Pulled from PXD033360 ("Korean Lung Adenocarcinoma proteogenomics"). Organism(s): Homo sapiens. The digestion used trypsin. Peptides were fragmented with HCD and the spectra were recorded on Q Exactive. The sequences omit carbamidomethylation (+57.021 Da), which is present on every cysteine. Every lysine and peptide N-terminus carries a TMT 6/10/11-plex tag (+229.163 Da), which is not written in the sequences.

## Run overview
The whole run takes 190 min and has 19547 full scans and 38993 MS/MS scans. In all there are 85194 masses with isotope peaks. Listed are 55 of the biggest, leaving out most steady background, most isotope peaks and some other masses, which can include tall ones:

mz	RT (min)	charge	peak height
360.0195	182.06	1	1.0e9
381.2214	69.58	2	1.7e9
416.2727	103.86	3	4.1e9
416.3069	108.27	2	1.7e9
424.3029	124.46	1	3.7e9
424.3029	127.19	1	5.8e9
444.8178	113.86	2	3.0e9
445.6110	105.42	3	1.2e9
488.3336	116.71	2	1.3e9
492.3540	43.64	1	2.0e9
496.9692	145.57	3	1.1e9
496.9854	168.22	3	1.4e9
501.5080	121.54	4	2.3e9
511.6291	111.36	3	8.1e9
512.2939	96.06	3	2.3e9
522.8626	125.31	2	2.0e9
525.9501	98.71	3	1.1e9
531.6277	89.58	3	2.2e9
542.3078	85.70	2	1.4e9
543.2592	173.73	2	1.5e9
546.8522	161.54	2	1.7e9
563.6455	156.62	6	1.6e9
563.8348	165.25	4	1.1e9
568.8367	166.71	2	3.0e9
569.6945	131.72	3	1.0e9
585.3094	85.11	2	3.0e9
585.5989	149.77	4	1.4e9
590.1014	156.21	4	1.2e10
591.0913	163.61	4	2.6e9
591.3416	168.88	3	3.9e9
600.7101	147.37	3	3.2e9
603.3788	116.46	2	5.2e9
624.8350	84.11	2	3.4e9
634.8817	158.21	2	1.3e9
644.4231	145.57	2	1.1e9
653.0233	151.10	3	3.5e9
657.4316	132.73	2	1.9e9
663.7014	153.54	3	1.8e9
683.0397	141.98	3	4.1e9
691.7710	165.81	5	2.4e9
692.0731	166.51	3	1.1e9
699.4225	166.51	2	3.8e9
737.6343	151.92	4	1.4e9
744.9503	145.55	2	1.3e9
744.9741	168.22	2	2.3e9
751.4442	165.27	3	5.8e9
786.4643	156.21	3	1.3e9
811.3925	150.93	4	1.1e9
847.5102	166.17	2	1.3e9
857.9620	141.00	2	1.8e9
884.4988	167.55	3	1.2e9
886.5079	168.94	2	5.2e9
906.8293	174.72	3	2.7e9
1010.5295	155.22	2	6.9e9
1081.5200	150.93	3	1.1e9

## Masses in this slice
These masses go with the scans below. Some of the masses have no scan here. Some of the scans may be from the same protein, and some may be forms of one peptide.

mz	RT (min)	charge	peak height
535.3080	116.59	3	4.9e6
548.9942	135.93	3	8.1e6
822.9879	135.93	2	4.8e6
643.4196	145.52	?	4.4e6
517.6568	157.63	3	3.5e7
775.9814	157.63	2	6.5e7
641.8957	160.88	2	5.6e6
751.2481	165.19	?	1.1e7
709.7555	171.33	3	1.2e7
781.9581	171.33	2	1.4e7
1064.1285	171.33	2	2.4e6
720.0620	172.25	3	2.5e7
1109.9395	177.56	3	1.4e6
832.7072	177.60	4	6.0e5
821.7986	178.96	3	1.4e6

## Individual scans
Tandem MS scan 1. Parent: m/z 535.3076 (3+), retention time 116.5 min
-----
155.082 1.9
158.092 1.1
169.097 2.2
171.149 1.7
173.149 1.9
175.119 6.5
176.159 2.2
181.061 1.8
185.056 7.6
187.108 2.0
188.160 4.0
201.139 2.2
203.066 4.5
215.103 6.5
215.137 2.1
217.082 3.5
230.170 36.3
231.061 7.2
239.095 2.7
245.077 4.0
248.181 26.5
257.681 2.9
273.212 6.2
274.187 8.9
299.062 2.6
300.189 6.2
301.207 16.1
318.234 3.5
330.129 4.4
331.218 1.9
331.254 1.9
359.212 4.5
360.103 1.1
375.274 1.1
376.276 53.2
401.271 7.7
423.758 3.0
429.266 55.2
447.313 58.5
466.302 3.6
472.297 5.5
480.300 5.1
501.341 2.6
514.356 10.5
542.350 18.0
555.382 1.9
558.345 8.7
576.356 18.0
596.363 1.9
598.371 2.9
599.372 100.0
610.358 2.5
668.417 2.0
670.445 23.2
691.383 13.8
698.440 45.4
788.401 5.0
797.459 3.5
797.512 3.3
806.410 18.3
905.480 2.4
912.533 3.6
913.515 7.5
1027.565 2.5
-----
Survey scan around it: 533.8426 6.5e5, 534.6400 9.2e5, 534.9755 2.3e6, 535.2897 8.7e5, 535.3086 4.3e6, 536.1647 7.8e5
Peptide candidates:
#1 AQIGVVDDEAK with an M+1 precursor	firm
Ion assignments:
-----
155.082 1.9 ?
158.092 1.1 ?
169.097 2.2 ?
171.149 1.7 ?
173.149 1.9 ?
175.119 6.5 ?
176.159 2.2 ?
181.061 1.8 ?
185.056 7.6 ?
187.108 2.0 int. VD-28
188.160 4.0 ?
201.139 2.2 ?
203.066 4.5 int. DD-28
215.103 6.5 int. VD
215.137 2.1 ?
217.082 3.5 int. DE-28
230.170 36.3 tag ion
231.061 7.2 int. DD
239.095 2.7 ?
245.077 4.0 int. DE
248.181 26.5 ?
257.681 2.9 ?
273.212 6.2 a1
274.187 8.9 ?
299.062 2.6 ?
300.189 6.2 ?
301.207 16.1 b1
318.234 3.5 ?
330.129 4.4 int. VDD
331.218 1.9 ?
331.254 1.9 ?
359.212 4.5 ?
360.103 1.1 int. DDE
375.274 1.1 ?
376.276 53.2 y1
401.271 7.7 a2
423.758 3.0 ?
429.266 55.2 b2
447.313 58.5 y2
466.302 3.6 ?
472.297 5.5 ?
480.300 5.1 ?
501.341 2.6 ?
514.356 10.5 a3
542.350 18.0 b3
555.382 1.9 ?
558.345 8.7 y3-18
576.356 18.0 y3
596.363 1.9 ?
598.371 2.9 ?
599.372 100.0 b4
610.358 2.5 ?
668.417 2.0 ?
670.445 23.2 a5
691.383 13.8 y4
698.440 45.4 b5
788.401 5.0 y5-18
797.459 3.5 ?
797.512 3.3 b6
806.410 18.3 y5
905.480 2.4 y6
912.533 3.6 b7
913.515 7.5 ?
1027.565 2.5 b8
-----

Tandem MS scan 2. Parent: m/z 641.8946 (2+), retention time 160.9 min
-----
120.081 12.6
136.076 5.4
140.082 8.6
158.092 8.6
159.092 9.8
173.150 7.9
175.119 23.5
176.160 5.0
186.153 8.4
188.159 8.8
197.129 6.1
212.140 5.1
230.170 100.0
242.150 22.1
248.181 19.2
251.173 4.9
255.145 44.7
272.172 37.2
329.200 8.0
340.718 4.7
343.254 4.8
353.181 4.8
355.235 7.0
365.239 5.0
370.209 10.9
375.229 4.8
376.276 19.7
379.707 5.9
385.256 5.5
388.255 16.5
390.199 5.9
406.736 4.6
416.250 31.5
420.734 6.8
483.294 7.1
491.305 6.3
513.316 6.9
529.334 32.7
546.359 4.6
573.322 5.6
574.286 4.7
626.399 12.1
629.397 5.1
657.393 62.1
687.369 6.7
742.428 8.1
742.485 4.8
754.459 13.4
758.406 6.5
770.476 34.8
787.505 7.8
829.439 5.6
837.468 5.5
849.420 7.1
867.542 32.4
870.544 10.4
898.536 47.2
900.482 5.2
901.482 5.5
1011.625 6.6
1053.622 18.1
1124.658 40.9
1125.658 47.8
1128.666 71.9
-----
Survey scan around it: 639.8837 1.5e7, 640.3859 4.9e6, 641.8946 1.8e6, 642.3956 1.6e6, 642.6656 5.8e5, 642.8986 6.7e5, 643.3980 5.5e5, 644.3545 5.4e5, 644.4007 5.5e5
Peptide candidates:
#1 WLQLQIPR	firm
Ion assignments:
-----
120.081 12.6 ?
136.076 5.4 ?
140.082 8.6 ?
158.092 8.6 y1-17
159.092 9.8 imm W
173.150 7.9 ?
175.119 23.5 y1
176.160 5.0 ?
186.153 8.4 ?
188.159 8.8 ?
197.129 6.1 ?
212.140 5.1 ?
230.170 100.0 tag ion
242.150 22.1 int. LQ
248.181 19.2 ?
251.173 4.9 ?
255.145 44.7 y2-17
272.172 37.2 y2
329.200 8.0 ?
340.718 4.7 ?
343.254 4.8 ?
353.181 4.8 ?
355.235 7.0 int. LQL
365.239 5.0 ?
370.209 10.9 int. QLQ
375.229 4.8 ?
376.276 19.7 ?
379.707 5.9 ?
385.256 5.5 y3
388.255 16.5 a1
390.199 5.9 ?
406.736 4.6 ?
416.250 31.5 b1
420.734 6.8 ?
483.294 7.1 int. LQLQ
491.305 6.3 ?
513.316 6.9 y4
529.334 32.7 b2
546.359 4.6 ?
573.322 5.6 ?
574.286 4.7 ?
626.399 12.1 y5
629.397 5.1 a3
657.393 62.1 b3
687.369 6.7 ?
742.428 8.1 ?
742.485 4.8 a4
754.459 13.4 y6
758.406 6.5 ?
770.476 34.8 b4
787.505 7.8 ?
829.439 5.6 ?
837.468 5.5 ?
849.420 7.1 ?
867.542 32.4 y7
870.544 10.4 a5
898.536 47.2 b5
900.482 5.2 ?
901.482 5.5 ?
1011.625 6.6 b6
1053.622 18.1 ?
1124.658 40.9 ?
1125.658 47.8 ?
1128.666 71.9 ?
-----

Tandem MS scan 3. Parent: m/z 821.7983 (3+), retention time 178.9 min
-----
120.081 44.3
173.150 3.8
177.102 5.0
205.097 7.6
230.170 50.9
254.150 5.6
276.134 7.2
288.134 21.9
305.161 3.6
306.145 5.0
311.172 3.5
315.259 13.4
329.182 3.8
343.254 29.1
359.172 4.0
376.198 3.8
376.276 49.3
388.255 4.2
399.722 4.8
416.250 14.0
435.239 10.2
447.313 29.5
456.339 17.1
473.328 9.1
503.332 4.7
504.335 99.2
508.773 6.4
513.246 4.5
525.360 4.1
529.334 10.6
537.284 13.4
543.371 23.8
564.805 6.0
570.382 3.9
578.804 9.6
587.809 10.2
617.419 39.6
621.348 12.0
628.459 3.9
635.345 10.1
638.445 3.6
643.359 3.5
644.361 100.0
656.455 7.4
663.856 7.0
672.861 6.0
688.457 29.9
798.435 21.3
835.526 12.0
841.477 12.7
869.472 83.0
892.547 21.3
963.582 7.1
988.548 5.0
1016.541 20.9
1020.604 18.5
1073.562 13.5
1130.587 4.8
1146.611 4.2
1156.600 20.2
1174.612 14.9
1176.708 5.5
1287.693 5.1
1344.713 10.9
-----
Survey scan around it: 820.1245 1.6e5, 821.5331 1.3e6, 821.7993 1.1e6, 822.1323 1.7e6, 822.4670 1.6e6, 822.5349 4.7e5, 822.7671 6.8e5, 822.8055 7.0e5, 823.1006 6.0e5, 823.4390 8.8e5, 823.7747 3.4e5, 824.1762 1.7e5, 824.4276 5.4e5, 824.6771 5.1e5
Peptide candidates:
#1 WLDPGAFGTLGVGAGFALGAK	firm
Ion assignments:
-----
120.081 44.3 imm F
173.150 3.8 ?
177.102 5.0 int. FG-28
205.097 7.6 int. FG
230.170 50.9 tag ion
254.150 5.6 ?
276.134 7.2 int. GAF
288.134 21.9 int. FGT-18
305.161 3.6 ?
306.145 5.0 int. FGT
311.172 3.5 ?
315.259 13.4 ?
329.182 3.8 int. GTLG
343.254 29.1 ?
359.172 4.0 ?
376.198 3.8 ?
376.276 49.3 y1
388.255 4.2 a1
399.722 4.8 ?
416.250 14.0 b1
435.239 10.2 ?
447.313 29.5 y2
456.339 17.1 ?
473.328 9.1 ?
503.332 4.7 ?
504.335 99.2 y3
508.773 6.4 ?
513.246 4.5 ?
525.360 4.1 ?
529.334 10.6 b2
537.284 13.4 ?
543.371 23.8 ?
564.805 6.0 ?
570.382 3.9 ?
578.804 9.6 ?
587.809 10.2 ?
617.419 39.6 y4
621.348 12.0 ?
628.459 3.9 ?
635.345 10.1 ?
638.445 3.6 ?
643.359 3.5 ?
644.361 100.0 b3
656.455 7.4 ?
663.856 7.0 ?
672.861 6.0 ?
688.457 29.9 y5
798.435 21.3 b5
835.526 12.0 y6
841.477 12.7 a6
869.472 83.0 b6
892.547 21.3 y7
963.582 7.1 y8
988.548 5.0 a7
1016.541 20.9 b7
1020.604 18.5 y9
1073.562 13.5 b8
1130.587 4.8 ?
1146.611 4.2 a9
1156.600 20.2 b9-18
1174.612 14.9 b9
1176.708 5.5 ?
1287.693 5.1 b10
1344.713 10.9 b11
-----

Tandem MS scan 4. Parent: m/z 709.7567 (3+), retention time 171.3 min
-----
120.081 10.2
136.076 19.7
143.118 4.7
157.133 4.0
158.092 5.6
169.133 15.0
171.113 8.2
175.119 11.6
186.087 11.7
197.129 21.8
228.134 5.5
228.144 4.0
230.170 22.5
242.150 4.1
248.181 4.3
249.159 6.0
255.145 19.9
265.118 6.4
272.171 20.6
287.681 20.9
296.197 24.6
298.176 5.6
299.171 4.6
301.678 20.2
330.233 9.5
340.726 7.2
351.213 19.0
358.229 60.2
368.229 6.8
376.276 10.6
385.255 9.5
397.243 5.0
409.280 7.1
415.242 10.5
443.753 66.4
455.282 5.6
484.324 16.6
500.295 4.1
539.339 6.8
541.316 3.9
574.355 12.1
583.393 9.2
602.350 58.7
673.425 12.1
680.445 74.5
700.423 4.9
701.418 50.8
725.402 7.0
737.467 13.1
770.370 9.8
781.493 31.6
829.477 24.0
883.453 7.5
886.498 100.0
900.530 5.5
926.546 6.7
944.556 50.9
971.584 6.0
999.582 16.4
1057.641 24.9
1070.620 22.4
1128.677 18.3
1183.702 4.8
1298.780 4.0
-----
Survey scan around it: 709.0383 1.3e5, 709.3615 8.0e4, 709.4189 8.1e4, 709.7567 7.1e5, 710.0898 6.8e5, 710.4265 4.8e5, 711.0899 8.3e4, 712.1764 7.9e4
Peptide candidates:
#1 QPFVQGLALYTPVVLPR	firm
Ion assignments:
-----
120.081 10.2 imm F
136.076 19.7 imm Y
143.118 4.7 int. GL-28
157.133 4.0 ?
158.092 5.6 y1-17
169.133 15.0 int. PV-28
171.113 8.2 int. GL
175.119 11.6 y1
186.087 11.7 int. QG
197.129 21.8 int. PV
228.134 5.5 int. VQ
228.144 4.0 ?
230.170 22.5 tag ion
242.150 4.1 int. GLA
248.181 4.3 ?
249.159 6.0 ?
255.145 19.9 y2-17
265.118 6.4 int. YT
272.171 20.6 y2
287.681 20.9 ?
296.197 24.6 int. PVV
298.176 5.6 int. TPV
299.171 4.6 int. QGL
301.678 20.2 ?
330.233 9.5 a1
340.726 7.2 y6^2+
351.213 19.0 ?
358.229 60.2 b1
368.229 6.8 y3-17
376.276 10.6 ?
385.255 9.5 y3
397.243 5.0 int. TPVV
409.280 7.1 int. PVVL
415.242 10.5 ?
443.753 66.4 ?
455.282 5.6 b2
484.324 16.6 y4
500.295 4.1 ?
539.339 6.8 ?
541.316 3.9 ?
574.355 12.1 a3
583.393 9.2 y5
602.350 58.7 b3
673.425 12.1 a4
680.445 74.5 y6
700.423 4.9 ?
701.418 50.8 b4
725.402 7.0 ?
737.467 13.1 ?
770.370 9.8 ?
781.493 31.6 y7
829.477 24.0 b5
883.453 7.5 ?
886.498 100.0 b6
900.530 5.5 ?
926.546 6.7 y8-18
944.556 50.9 y8
971.584 6.0 a7
999.582 16.4 b7
1057.641 24.9 y9
1070.620 22.4 b8
1128.677 18.3 y10
1183.702 4.8 b9
1298.780 4.0 y12
-----

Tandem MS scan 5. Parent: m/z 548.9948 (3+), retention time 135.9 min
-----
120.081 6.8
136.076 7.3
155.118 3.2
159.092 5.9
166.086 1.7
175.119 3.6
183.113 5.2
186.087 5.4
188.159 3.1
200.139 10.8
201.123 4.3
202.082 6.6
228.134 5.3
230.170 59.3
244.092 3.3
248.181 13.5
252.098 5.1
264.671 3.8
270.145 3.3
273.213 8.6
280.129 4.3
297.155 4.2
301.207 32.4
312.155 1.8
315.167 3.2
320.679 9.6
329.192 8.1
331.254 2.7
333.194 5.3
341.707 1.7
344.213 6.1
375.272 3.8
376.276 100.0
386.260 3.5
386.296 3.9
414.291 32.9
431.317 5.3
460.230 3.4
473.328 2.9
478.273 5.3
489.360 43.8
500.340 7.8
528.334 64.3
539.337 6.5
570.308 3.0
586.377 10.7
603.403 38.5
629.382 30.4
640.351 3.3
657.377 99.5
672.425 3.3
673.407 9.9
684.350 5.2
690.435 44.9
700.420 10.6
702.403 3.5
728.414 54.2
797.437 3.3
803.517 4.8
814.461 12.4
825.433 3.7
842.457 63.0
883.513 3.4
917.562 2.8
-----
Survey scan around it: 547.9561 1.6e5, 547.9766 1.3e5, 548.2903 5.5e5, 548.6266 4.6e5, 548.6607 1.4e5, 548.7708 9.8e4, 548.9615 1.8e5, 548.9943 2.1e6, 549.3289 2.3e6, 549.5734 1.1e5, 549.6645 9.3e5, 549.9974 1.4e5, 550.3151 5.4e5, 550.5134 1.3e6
Peptide candidates:
#1 ALNEANLSNLK	firm
Ion assignments:
-----
120.081 6.8 ?
136.076 7.3 ?
155.118 3.2 ?
159.092 5.9 ?
166.086 1.7 ?
175.119 3.6 ?
183.113 5.2 int. LS-18
186.087 5.4 int. AN
188.159 3.1 ?
200.139 10.8 int. LN-28
201.123 4.3 int. LS
202.082 6.6 int. SN
228.134 5.3 int. LN
230.170 59.3 tag ion
244.092 3.3 int. NE
248.181 13.5 ?
252.098 5.1 ?
264.671 3.8 ?
270.145 3.3 ?
273.213 8.6 a1
280.129 4.3 ?
297.155 4.2 int. NLS-18
301.207 32.4 b1
312.155 1.8 ?
315.167 3.2 int. NLS
320.679 9.6 ?
329.192 8.1 ?
331.254 2.7 ?
333.194 5.3 ?
341.707 1.7 ?
344.213 6.1 ?
375.272 3.8 ?
376.276 100.0 y1
386.260 3.5 ?
386.296 3.9 a2
414.291 32.9 b2
431.317 5.3 ?
460.230 3.4 ?
473.328 2.9 ?
478.273 5.3 ?
489.360 43.8 y2
500.340 7.8 a3
528.334 64.3 b3
539.337 6.5 ?
570.308 3.0 ?
586.377 10.7 y3-17
603.403 38.5 y3
629.382 30.4 a4
640.351 3.3 b4-17
657.377 99.5 b4
672.425 3.3 y4-18
673.407 9.9 y4-17
684.350 5.2 ?
690.435 44.9 y4
700.420 10.6 a5
702.403 3.5 ?
728.414 54.2 b5
797.437 3.3 ?
803.517 4.8 y5
814.461 12.4 a6
825.433 3.7 b6-17
842.457 63.0 b6
883.513 3.4 ?
917.562 2.8 y6
-----

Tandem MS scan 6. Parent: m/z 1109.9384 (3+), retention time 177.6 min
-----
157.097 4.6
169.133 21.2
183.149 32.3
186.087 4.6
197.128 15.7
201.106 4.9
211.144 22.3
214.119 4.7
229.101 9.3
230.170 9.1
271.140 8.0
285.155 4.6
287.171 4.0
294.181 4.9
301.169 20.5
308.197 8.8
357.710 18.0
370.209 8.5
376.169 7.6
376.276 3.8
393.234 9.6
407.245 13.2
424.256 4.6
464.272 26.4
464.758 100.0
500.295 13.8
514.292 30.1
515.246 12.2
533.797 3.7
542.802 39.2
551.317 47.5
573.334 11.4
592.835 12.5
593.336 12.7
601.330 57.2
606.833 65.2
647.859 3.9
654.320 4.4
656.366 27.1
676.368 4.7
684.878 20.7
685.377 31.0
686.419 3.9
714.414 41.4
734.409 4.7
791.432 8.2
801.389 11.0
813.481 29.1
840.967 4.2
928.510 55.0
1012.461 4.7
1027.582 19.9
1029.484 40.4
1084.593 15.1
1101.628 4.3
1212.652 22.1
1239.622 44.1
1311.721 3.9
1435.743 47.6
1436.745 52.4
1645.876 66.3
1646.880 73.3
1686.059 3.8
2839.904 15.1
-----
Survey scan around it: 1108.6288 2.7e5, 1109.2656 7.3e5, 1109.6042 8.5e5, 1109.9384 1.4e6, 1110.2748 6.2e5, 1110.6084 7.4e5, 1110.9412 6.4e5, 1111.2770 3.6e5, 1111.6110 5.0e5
Peptide candidates:
#1 YAHLVDVGQVGVNVPIPVPLPMFSFTGSR with an M+2 precursor	firm
Ion assignments:
-----
157.097 4.6 int. VG
169.133 21.2 int. VP-28
183.149 32.3 int. PI-28
186.087 4.6 int. GQ
197.128 15.7 int. VP
201.106 4.9 int. PM-28
211.144 22.3 int. PI
214.119 4.7 int. VN
229.101 9.3 int. PM
230.170 9.1 tag ion
271.140 8.0 int. GVN
285.155 4.6 int. VGQ
287.171 4.0 ?
294.181 4.9 int. PVP
301.169 20.5 b3^2+
308.197 8.8 int. PIP
357.710 18.0 b4^2+
370.209 8.5 int. VGVN
376.169 7.6 int. PMF
376.276 3.8 ?
393.234 9.6 b1
407.245 13.2 b5^2+
424.256 4.6 int. NVPI
464.272 26.4 b2
464.758 100.0 b6^2+
500.295 13.8 ?
514.292 30.1 b7^2+
515.246 12.2 y9^2+
533.797 3.7 b8-18^2+
542.802 39.2 b8^2+
551.317 47.5 ?
573.334 11.4 a3
592.835 12.5 ?
593.336 12.7 ?
601.330 57.2 b3
606.833 65.2 b9^2+
647.859 3.9 b10-17^2+
654.320 4.4 y6
656.366 27.1 b10^2+
676.368 4.7 b11-17^2+
684.878 20.7 b11^2+
685.377 31.0 b11^2+ iso1
686.419 3.9 a4
714.414 41.4 b4
734.409 4.7 b12^2+
791.432 8.2 b13^2+
801.389 11.0 y7
813.481 29.1 b5
840.967 4.2 b14^2+
928.510 55.0 b6
1012.461 4.7 y9-17
1027.582 19.9 b7
1029.484 40.4 y9
1084.593 15.1 b8
1101.628 4.3 ?
1212.652 22.1 b9
1239.622 44.1 y11
1311.721 3.9 b10
1435.743 47.6 y13
1436.745 52.4 y13 iso1
1645.876 66.3 y15
1646.880 73.3 y15 iso1
1686.059 3.8 ?
2839.904 15.1 ?
-----

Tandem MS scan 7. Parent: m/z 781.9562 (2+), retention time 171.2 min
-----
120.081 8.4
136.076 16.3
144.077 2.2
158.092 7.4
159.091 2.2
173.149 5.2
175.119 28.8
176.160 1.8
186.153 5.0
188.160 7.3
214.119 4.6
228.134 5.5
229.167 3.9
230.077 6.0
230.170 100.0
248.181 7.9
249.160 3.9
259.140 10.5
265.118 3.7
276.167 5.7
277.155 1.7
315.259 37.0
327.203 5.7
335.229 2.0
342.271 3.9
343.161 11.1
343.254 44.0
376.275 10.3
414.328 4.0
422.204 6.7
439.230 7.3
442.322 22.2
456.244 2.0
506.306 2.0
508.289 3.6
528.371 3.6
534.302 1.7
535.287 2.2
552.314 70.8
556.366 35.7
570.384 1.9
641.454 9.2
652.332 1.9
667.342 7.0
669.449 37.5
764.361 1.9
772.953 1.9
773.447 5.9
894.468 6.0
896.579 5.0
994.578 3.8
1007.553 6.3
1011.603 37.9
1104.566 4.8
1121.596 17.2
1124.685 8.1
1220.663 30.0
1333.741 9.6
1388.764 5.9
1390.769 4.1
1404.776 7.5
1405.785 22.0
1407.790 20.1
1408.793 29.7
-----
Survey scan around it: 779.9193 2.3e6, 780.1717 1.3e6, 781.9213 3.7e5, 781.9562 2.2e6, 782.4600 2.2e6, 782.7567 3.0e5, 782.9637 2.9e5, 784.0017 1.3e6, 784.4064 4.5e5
Peptide candidates:
#1 IVNLLNDLYTR	firm
Ion assignments:
-----
120.081 8.4 ?
136.076 16.3 imm Y
144.077 2.2 ?
158.092 7.4 y1-17
159.091 2.2 ?
173.149 5.2 ?
175.119 28.8 y1
176.160 1.8 ?
186.153 5.0 ?
188.160 7.3 ?
214.119 4.6 int. VN
228.134 5.5 int. NL
229.167 3.9 ?
230.077 6.0 int. ND
230.170 100.0 tag ion
248.181 7.9 ?
249.160 3.9 int. LY-28
259.140 10.5 y2-17
265.118 3.7 int. YT
276.167 5.7 y2
277.155 1.7 int. LY
315.259 37.0 a1
327.203 5.7 int. VNL
335.229 2.0 ?
342.271 3.9 ?
343.161 11.1 int. LND
343.254 44.0 b1
376.275 10.3 ?
414.328 4.0 a2
422.204 6.7 y3-17
439.230 7.3 y3
442.322 22.2 b2
456.244 2.0 int. LLND
506.306 2.0 ?
508.289 3.6 ?
528.371 3.6 a3
534.302 1.7 y4-18
535.287 2.2 y4-17
552.314 70.8 y4
556.366 35.7 b3
570.384 1.9 ?
641.454 9.2 a4
652.332 1.9 ?
667.342 7.0 y5
669.449 37.5 b4
764.361 1.9 y6-17
772.953 1.9 precursor-18^2+
773.447 5.9 precursor-17^2+
894.468 6.0 y7
896.579 5.0 b6
994.578 3.8 b7-17
1007.553 6.3 y8
1011.603 37.9 b7
1104.566 4.8 y9-17
1121.596 17.2 y9
1124.685 8.1 b8
1220.663 30.0 y10
1333.741 9.6 ?
1388.764 5.9 ?
1390.769 4.1 ?
1404.776 7.5 ?
1405.785 22.0 ?
1407.790 20.1 ?
1408.793 29.7 ?
-----

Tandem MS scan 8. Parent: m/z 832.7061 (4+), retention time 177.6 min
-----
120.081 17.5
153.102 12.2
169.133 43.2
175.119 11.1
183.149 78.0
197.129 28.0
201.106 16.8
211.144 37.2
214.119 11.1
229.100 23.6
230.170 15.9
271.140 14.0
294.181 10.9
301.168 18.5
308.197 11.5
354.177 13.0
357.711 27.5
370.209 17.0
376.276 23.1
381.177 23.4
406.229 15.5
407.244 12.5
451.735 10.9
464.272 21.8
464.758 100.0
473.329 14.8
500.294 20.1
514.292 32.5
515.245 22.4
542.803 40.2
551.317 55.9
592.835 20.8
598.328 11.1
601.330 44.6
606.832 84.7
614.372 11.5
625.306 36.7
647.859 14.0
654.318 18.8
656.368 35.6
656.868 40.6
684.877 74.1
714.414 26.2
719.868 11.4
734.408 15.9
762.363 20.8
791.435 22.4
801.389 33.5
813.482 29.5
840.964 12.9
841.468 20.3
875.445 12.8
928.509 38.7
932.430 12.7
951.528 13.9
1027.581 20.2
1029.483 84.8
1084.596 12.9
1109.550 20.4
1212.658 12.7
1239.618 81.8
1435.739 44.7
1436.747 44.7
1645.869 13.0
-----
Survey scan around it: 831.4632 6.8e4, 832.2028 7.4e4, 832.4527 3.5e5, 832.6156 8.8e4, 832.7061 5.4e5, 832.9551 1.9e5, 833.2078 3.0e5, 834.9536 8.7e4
Peptide candidates:
#1 YAHLVDVGQVGVNVPIPVPLPMFSFTGSR with an M+2 precursor	firm
Ion assignments:
-----
120.081 17.5 imm F
153.102 12.2 ?
169.133 43.2 int. VP-28
175.119 11.1 y1
183.149 78.0 int. PI-28
197.129 28.0 int. VP
201.106 16.8 int. PM-28
211.144 37.2 int. PI
214.119 11.1 int. VN
229.100 23.6 int. PM
230.170 15.9 tag ion
271.140 14.0 int. GVN
294.181 10.9 int. PVP
301.168 18.5 b3^2+
308.197 11.5 int. PIP
354.177 13.0 ?
357.711 27.5 b4^2+
370.209 17.0 int. VGVN
376.276 23.1 ?
381.177 23.4 ?
406.229 15.5 ?
407.244 12.5 b5^2+
451.735 10.9 ?
464.272 21.8 b2
464.758 100.0 b6^2+
473.329 14.8 ?
500.294 20.1 ?
514.292 32.5 b7^2+
515.245 22.4 y9^2+
542.803 40.2 b8^2+
551.317 55.9 ?
592.835 20.8 ?
598.328 11.1 ?
601.330 44.6 b3
606.832 84.7 b9^2+
614.372 11.5 ?
625.306 36.7 ?
647.859 14.0 b10-17^2+
654.318 18.8 y6
656.368 35.6 b10^2+
656.868 40.6 b10^2+ iso1
684.877 74.1 b11^2+
714.414 26.2 b4
719.868 11.4 ?
734.408 15.9 b12^2+
762.363 20.8 ?
791.435 22.4 b13^2+
801.389 33.5 y7
813.482 29.5 b5
840.964 12.9 b14^2+
841.468 20.3 b14^2+ iso1
875.445 12.8 ?
928.509 38.7 b6
932.430 12.7 y8
951.528 13.9 ?
1027.581 20.2 b7
1029.483 84.8 y9
1084.596 12.9 b8
1109.550 20.4 ?
1212.658 12.7 b9
1239.618 81.8 y11
1435.739 44.7 y13
1436.747 44.7 y13 iso1
1645.869 13.0 y15
-----

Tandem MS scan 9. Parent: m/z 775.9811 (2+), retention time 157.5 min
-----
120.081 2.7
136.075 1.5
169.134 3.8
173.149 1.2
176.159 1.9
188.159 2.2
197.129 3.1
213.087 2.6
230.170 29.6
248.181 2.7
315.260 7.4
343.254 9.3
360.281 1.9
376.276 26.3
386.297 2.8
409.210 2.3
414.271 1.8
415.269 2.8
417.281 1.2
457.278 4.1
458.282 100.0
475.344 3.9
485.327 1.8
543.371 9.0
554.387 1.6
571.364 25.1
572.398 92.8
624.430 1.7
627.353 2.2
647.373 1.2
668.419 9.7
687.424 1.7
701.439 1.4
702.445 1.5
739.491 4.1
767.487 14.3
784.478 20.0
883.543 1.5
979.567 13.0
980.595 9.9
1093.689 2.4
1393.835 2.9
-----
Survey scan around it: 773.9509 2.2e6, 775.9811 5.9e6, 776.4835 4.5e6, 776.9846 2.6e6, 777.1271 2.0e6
Peptide candidates:
#1 LDIPVPDPVK	firm
Ion assignments:
-----
120.081 2.7 ?
136.075 1.5 ?
169.134 3.8 int. PV-28
173.149 1.2 ?
176.159 1.9 ?
188.159 2.2 ?
197.129 3.1 int. PV
213.087 2.6 int. PD
230.170 29.6 tag ion
248.181 2.7 ?
315.260 7.4 a1
343.254 9.3 b1
360.281 1.9 ?
376.276 26.3 y1
386.297 2.8 ?
409.210 2.3 int. PVPD
414.271 1.8 ?
415.269 2.8 ?
417.281 1.2 ?
457.278 4.1 ?
458.282 100.0 b2
475.344 3.9 y2
485.327 1.8 ?
543.371 9.0 a3
554.387 1.6 y3-18
571.364 25.1 b3
572.398 92.8 y3
624.430 1.7 ?
627.353 2.2 ?
647.373 1.2 ?
668.419 9.7 b4
687.424 1.7 y4
701.439 1.4 ?
702.445 1.5 ?
739.491 4.1 a5
767.487 14.3 b5
784.478 20.0 y5
883.543 1.5 y6
979.567 13.0 b7
980.595 9.9 y7
1093.689 2.4 y8
1393.835 2.9 ?
-----

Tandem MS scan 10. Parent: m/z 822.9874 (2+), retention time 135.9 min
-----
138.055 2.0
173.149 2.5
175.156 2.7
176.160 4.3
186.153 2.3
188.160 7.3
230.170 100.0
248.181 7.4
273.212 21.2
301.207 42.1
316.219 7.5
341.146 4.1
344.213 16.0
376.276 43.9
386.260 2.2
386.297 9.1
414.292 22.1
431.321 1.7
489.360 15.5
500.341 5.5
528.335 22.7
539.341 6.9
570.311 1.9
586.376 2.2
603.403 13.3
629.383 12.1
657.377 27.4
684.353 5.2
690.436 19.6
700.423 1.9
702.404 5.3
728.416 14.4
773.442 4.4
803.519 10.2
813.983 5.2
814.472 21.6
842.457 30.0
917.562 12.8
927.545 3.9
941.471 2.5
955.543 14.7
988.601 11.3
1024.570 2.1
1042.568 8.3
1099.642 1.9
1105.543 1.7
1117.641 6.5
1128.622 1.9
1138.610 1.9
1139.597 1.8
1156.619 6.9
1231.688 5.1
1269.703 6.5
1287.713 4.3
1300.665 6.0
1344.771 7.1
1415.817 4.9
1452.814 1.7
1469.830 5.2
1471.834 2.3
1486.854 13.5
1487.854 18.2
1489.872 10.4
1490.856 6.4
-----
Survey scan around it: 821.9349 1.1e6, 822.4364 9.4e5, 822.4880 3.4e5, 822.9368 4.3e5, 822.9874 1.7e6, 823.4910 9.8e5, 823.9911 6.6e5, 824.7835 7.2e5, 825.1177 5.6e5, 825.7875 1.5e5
Same neutral mass as scan 5, at another charge and at about the same time. The peaks in common include that scan's b5, b6, y1, y2, y3, y4, y5 and y6.
Peptide candidates:
#1 ALNEANLSNLK	firm
Ion assignments:
-----
138.055 2.0 ?
173.149 2.5 ?
175.156 2.7 ?
176.160 4.3 ?
186.153 2.3 ?
188.160 7.3 ?
230.170 100.0 tag ion
248.181 7.4 ?
273.212 21.2 a1
301.207 42.1 b1
316.219 7.5 ?
341.146 4.1 ?
344.213 16.0 ?
376.276 43.9 y1
386.260 2.2 ?
386.297 9.1 a2
414.292 22.1 b2
431.321 1.7 ?
489.360 15.5 y2
500.341 5.5 a3
528.335 22.7 b3
539.341 6.9 ?
570.311 1.9 ?
586.376 2.2 y3-17
603.403 13.3 y3
629.383 12.1 a4
657.377 27.4 b4
684.353 5.2 ?
690.436 19.6 y4
700.423 1.9 a5
702.404 5.3 ?
728.416 14.4 b5
773.442 4.4 ?
803.519 10.2 y5
813.983 5.2 precursor-18^2+
814.472 21.6 precursor-17^2+
842.457 30.0 b6
917.562 12.8 y6
927.545 3.9 a7
941.471 2.5 ?
955.543 14.7 b7
988.601 11.3 y7
1024.570 2.1 b8-18
1042.568 8.3 b8
1099.642 1.9 ?
1105.543 1.7 ?
1117.641 6.5 y8
1128.622 1.9 a9
1138.610 1.9 b9-18
1139.597 1.8 b9-17
1156.619 6.9 b9
1231.688 5.1 y9
1269.703 6.5 b10
1287.713 4.3 ?
1300.665 6.0 ?
1344.771 7.1 y10
1415.817 4.9 ?
1452.814 1.7 ?
1469.830 5.2 ?
1471.834 2.3 ?
1486.854 13.5 ?
1487.854 18.2 ?
1489.872 10.4 ?
1490.856 6.4 ?
-----

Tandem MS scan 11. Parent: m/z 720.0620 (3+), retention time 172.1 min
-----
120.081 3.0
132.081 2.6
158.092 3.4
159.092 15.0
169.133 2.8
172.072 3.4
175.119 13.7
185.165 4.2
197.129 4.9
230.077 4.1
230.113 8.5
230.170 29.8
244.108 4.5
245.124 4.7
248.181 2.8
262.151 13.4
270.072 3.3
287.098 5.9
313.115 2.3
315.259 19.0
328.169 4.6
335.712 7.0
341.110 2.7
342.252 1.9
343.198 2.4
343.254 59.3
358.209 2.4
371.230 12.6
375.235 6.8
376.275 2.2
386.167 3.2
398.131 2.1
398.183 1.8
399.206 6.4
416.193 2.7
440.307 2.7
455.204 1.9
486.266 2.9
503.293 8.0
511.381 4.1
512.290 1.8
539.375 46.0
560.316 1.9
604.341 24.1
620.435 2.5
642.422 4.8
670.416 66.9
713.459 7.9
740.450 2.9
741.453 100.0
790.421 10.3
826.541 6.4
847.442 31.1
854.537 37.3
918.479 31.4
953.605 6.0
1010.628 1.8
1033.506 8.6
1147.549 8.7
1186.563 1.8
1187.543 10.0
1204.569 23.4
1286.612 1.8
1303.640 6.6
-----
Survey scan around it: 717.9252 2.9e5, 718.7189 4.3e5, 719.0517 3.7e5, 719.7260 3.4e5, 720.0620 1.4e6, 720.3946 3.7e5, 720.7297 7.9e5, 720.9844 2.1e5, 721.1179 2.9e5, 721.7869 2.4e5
Peptide candidates:
#1 IPVMALVGNDAGWTQISR with an M+1 precursor	firm
Ion assignments:
-----
120.081 3.0 ?
132.081 2.6 ?
158.092 3.4 y1-17
159.092 15.0 imm W
169.133 2.8 int. PV-28
172.072 3.4 int. GN
175.119 13.7 y1
185.165 4.2 ?
197.129 4.9 int. PV
230.077 4.1 int. ND
230.113 8.5 int. TQ
230.170 29.8 tag ion
244.108 4.5 int. GW
245.124 4.7 y2-17
248.181 2.8 ?
262.151 13.4 y2
270.072 3.3 ?
287.098 5.9 int. GND
313.115 2.3 ?
315.259 19.0 a1
328.169 4.6 int. PVM
335.712 7.0 ?
341.110 2.7 ?
342.252 1.9 ?
343.198 2.4 int. TQI
343.254 59.3 b1
358.209 2.4 y3-17
371.230 12.6 ?
375.235 6.8 y3
376.275 2.2 ?
386.167 3.2 int. VGND
398.131 2.1 ?
398.183 1.8 int. WTQ-18
399.206 6.4 int. PVMA
416.193 2.7 int. WTQ
440.307 2.7 b2
455.204 1.9 ?
486.266 2.9 y4-17
503.293 8.0 y4
511.381 4.1 a3
512.290 1.8 int. PVMAL
539.375 46.0 b3
560.316 1.9 ?
604.341 24.1 y5
620.435 2.5 ?
642.422 4.8 a4
670.416 66.9 b4
713.459 7.9 a5
740.450 2.9 ?
741.453 100.0 b5
790.421 10.3 y6
826.541 6.4 a6
847.442 31.1 y7
854.537 37.3 b6
918.479 31.4 y8
953.605 6.0 b7
1010.628 1.8 b8
1033.506 8.6 y9
1147.549 8.7 y10
1186.563 1.8 y11-18
1187.543 10.0 y11-17
1204.569 23.4 y11
1286.612 1.8 y12-17
1303.640 6.6 y12
-----

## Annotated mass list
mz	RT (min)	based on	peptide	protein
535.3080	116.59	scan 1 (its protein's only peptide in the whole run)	AQIGVVDDEAK with an M+1 precursor	VILL (rests on one peptide)
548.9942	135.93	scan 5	ALNEANLSNLK	PSME1
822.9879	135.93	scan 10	ALNEANLSNLK	PSME1
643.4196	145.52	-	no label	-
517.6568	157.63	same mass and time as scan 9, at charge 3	LDIPVPDPVK	PSME1
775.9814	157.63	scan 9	LDIPVPDPVK	PSME1
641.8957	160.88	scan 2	WLQLQIPR	PSME1
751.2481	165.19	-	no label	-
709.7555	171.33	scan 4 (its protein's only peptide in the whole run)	QPFVQGLALYTPVVLPR	AGT (rests on one peptide)
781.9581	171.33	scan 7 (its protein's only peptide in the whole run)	IVNLLNDLYTR	GUCY1B1 (rests on one peptide)
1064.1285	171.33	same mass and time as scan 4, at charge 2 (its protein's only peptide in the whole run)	QPFVQGLALYTPVVLPR	AGT (rests on one peptide)
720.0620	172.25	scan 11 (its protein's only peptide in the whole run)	IPVMALVGNDAGWTQISR with an M+1 precursor	ILVBL (rests on one peptide)
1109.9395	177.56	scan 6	YAHLVDVGQVGVNVPIPVPLPMFSFTGSR with an M+2 precursor	ALDH6A1
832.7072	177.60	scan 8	YAHLVDVGQVGVNVPIPVPLPMFSFTGSR with an M+2 precursor	ALDH6A1
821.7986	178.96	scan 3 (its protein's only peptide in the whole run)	WLDPGAFGTLGVGAGFALGAK	ILVBL (rests on one peptide)

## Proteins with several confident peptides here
- Scans 2, 5, 9 and 10: 3 peptides of Proteasome activator complex subunit 1 (PSME1, Q06323). These scans cover residues 48-58, 61-70 and 134-141 of its 249 residues.
- Scans 3 and 11: 2 peptides of 2-hydroxyacyl-CoA lyase 2 (ILVBL, A1L0T0). These scans cover residues 487-507 and 539-556 of its 632 residues.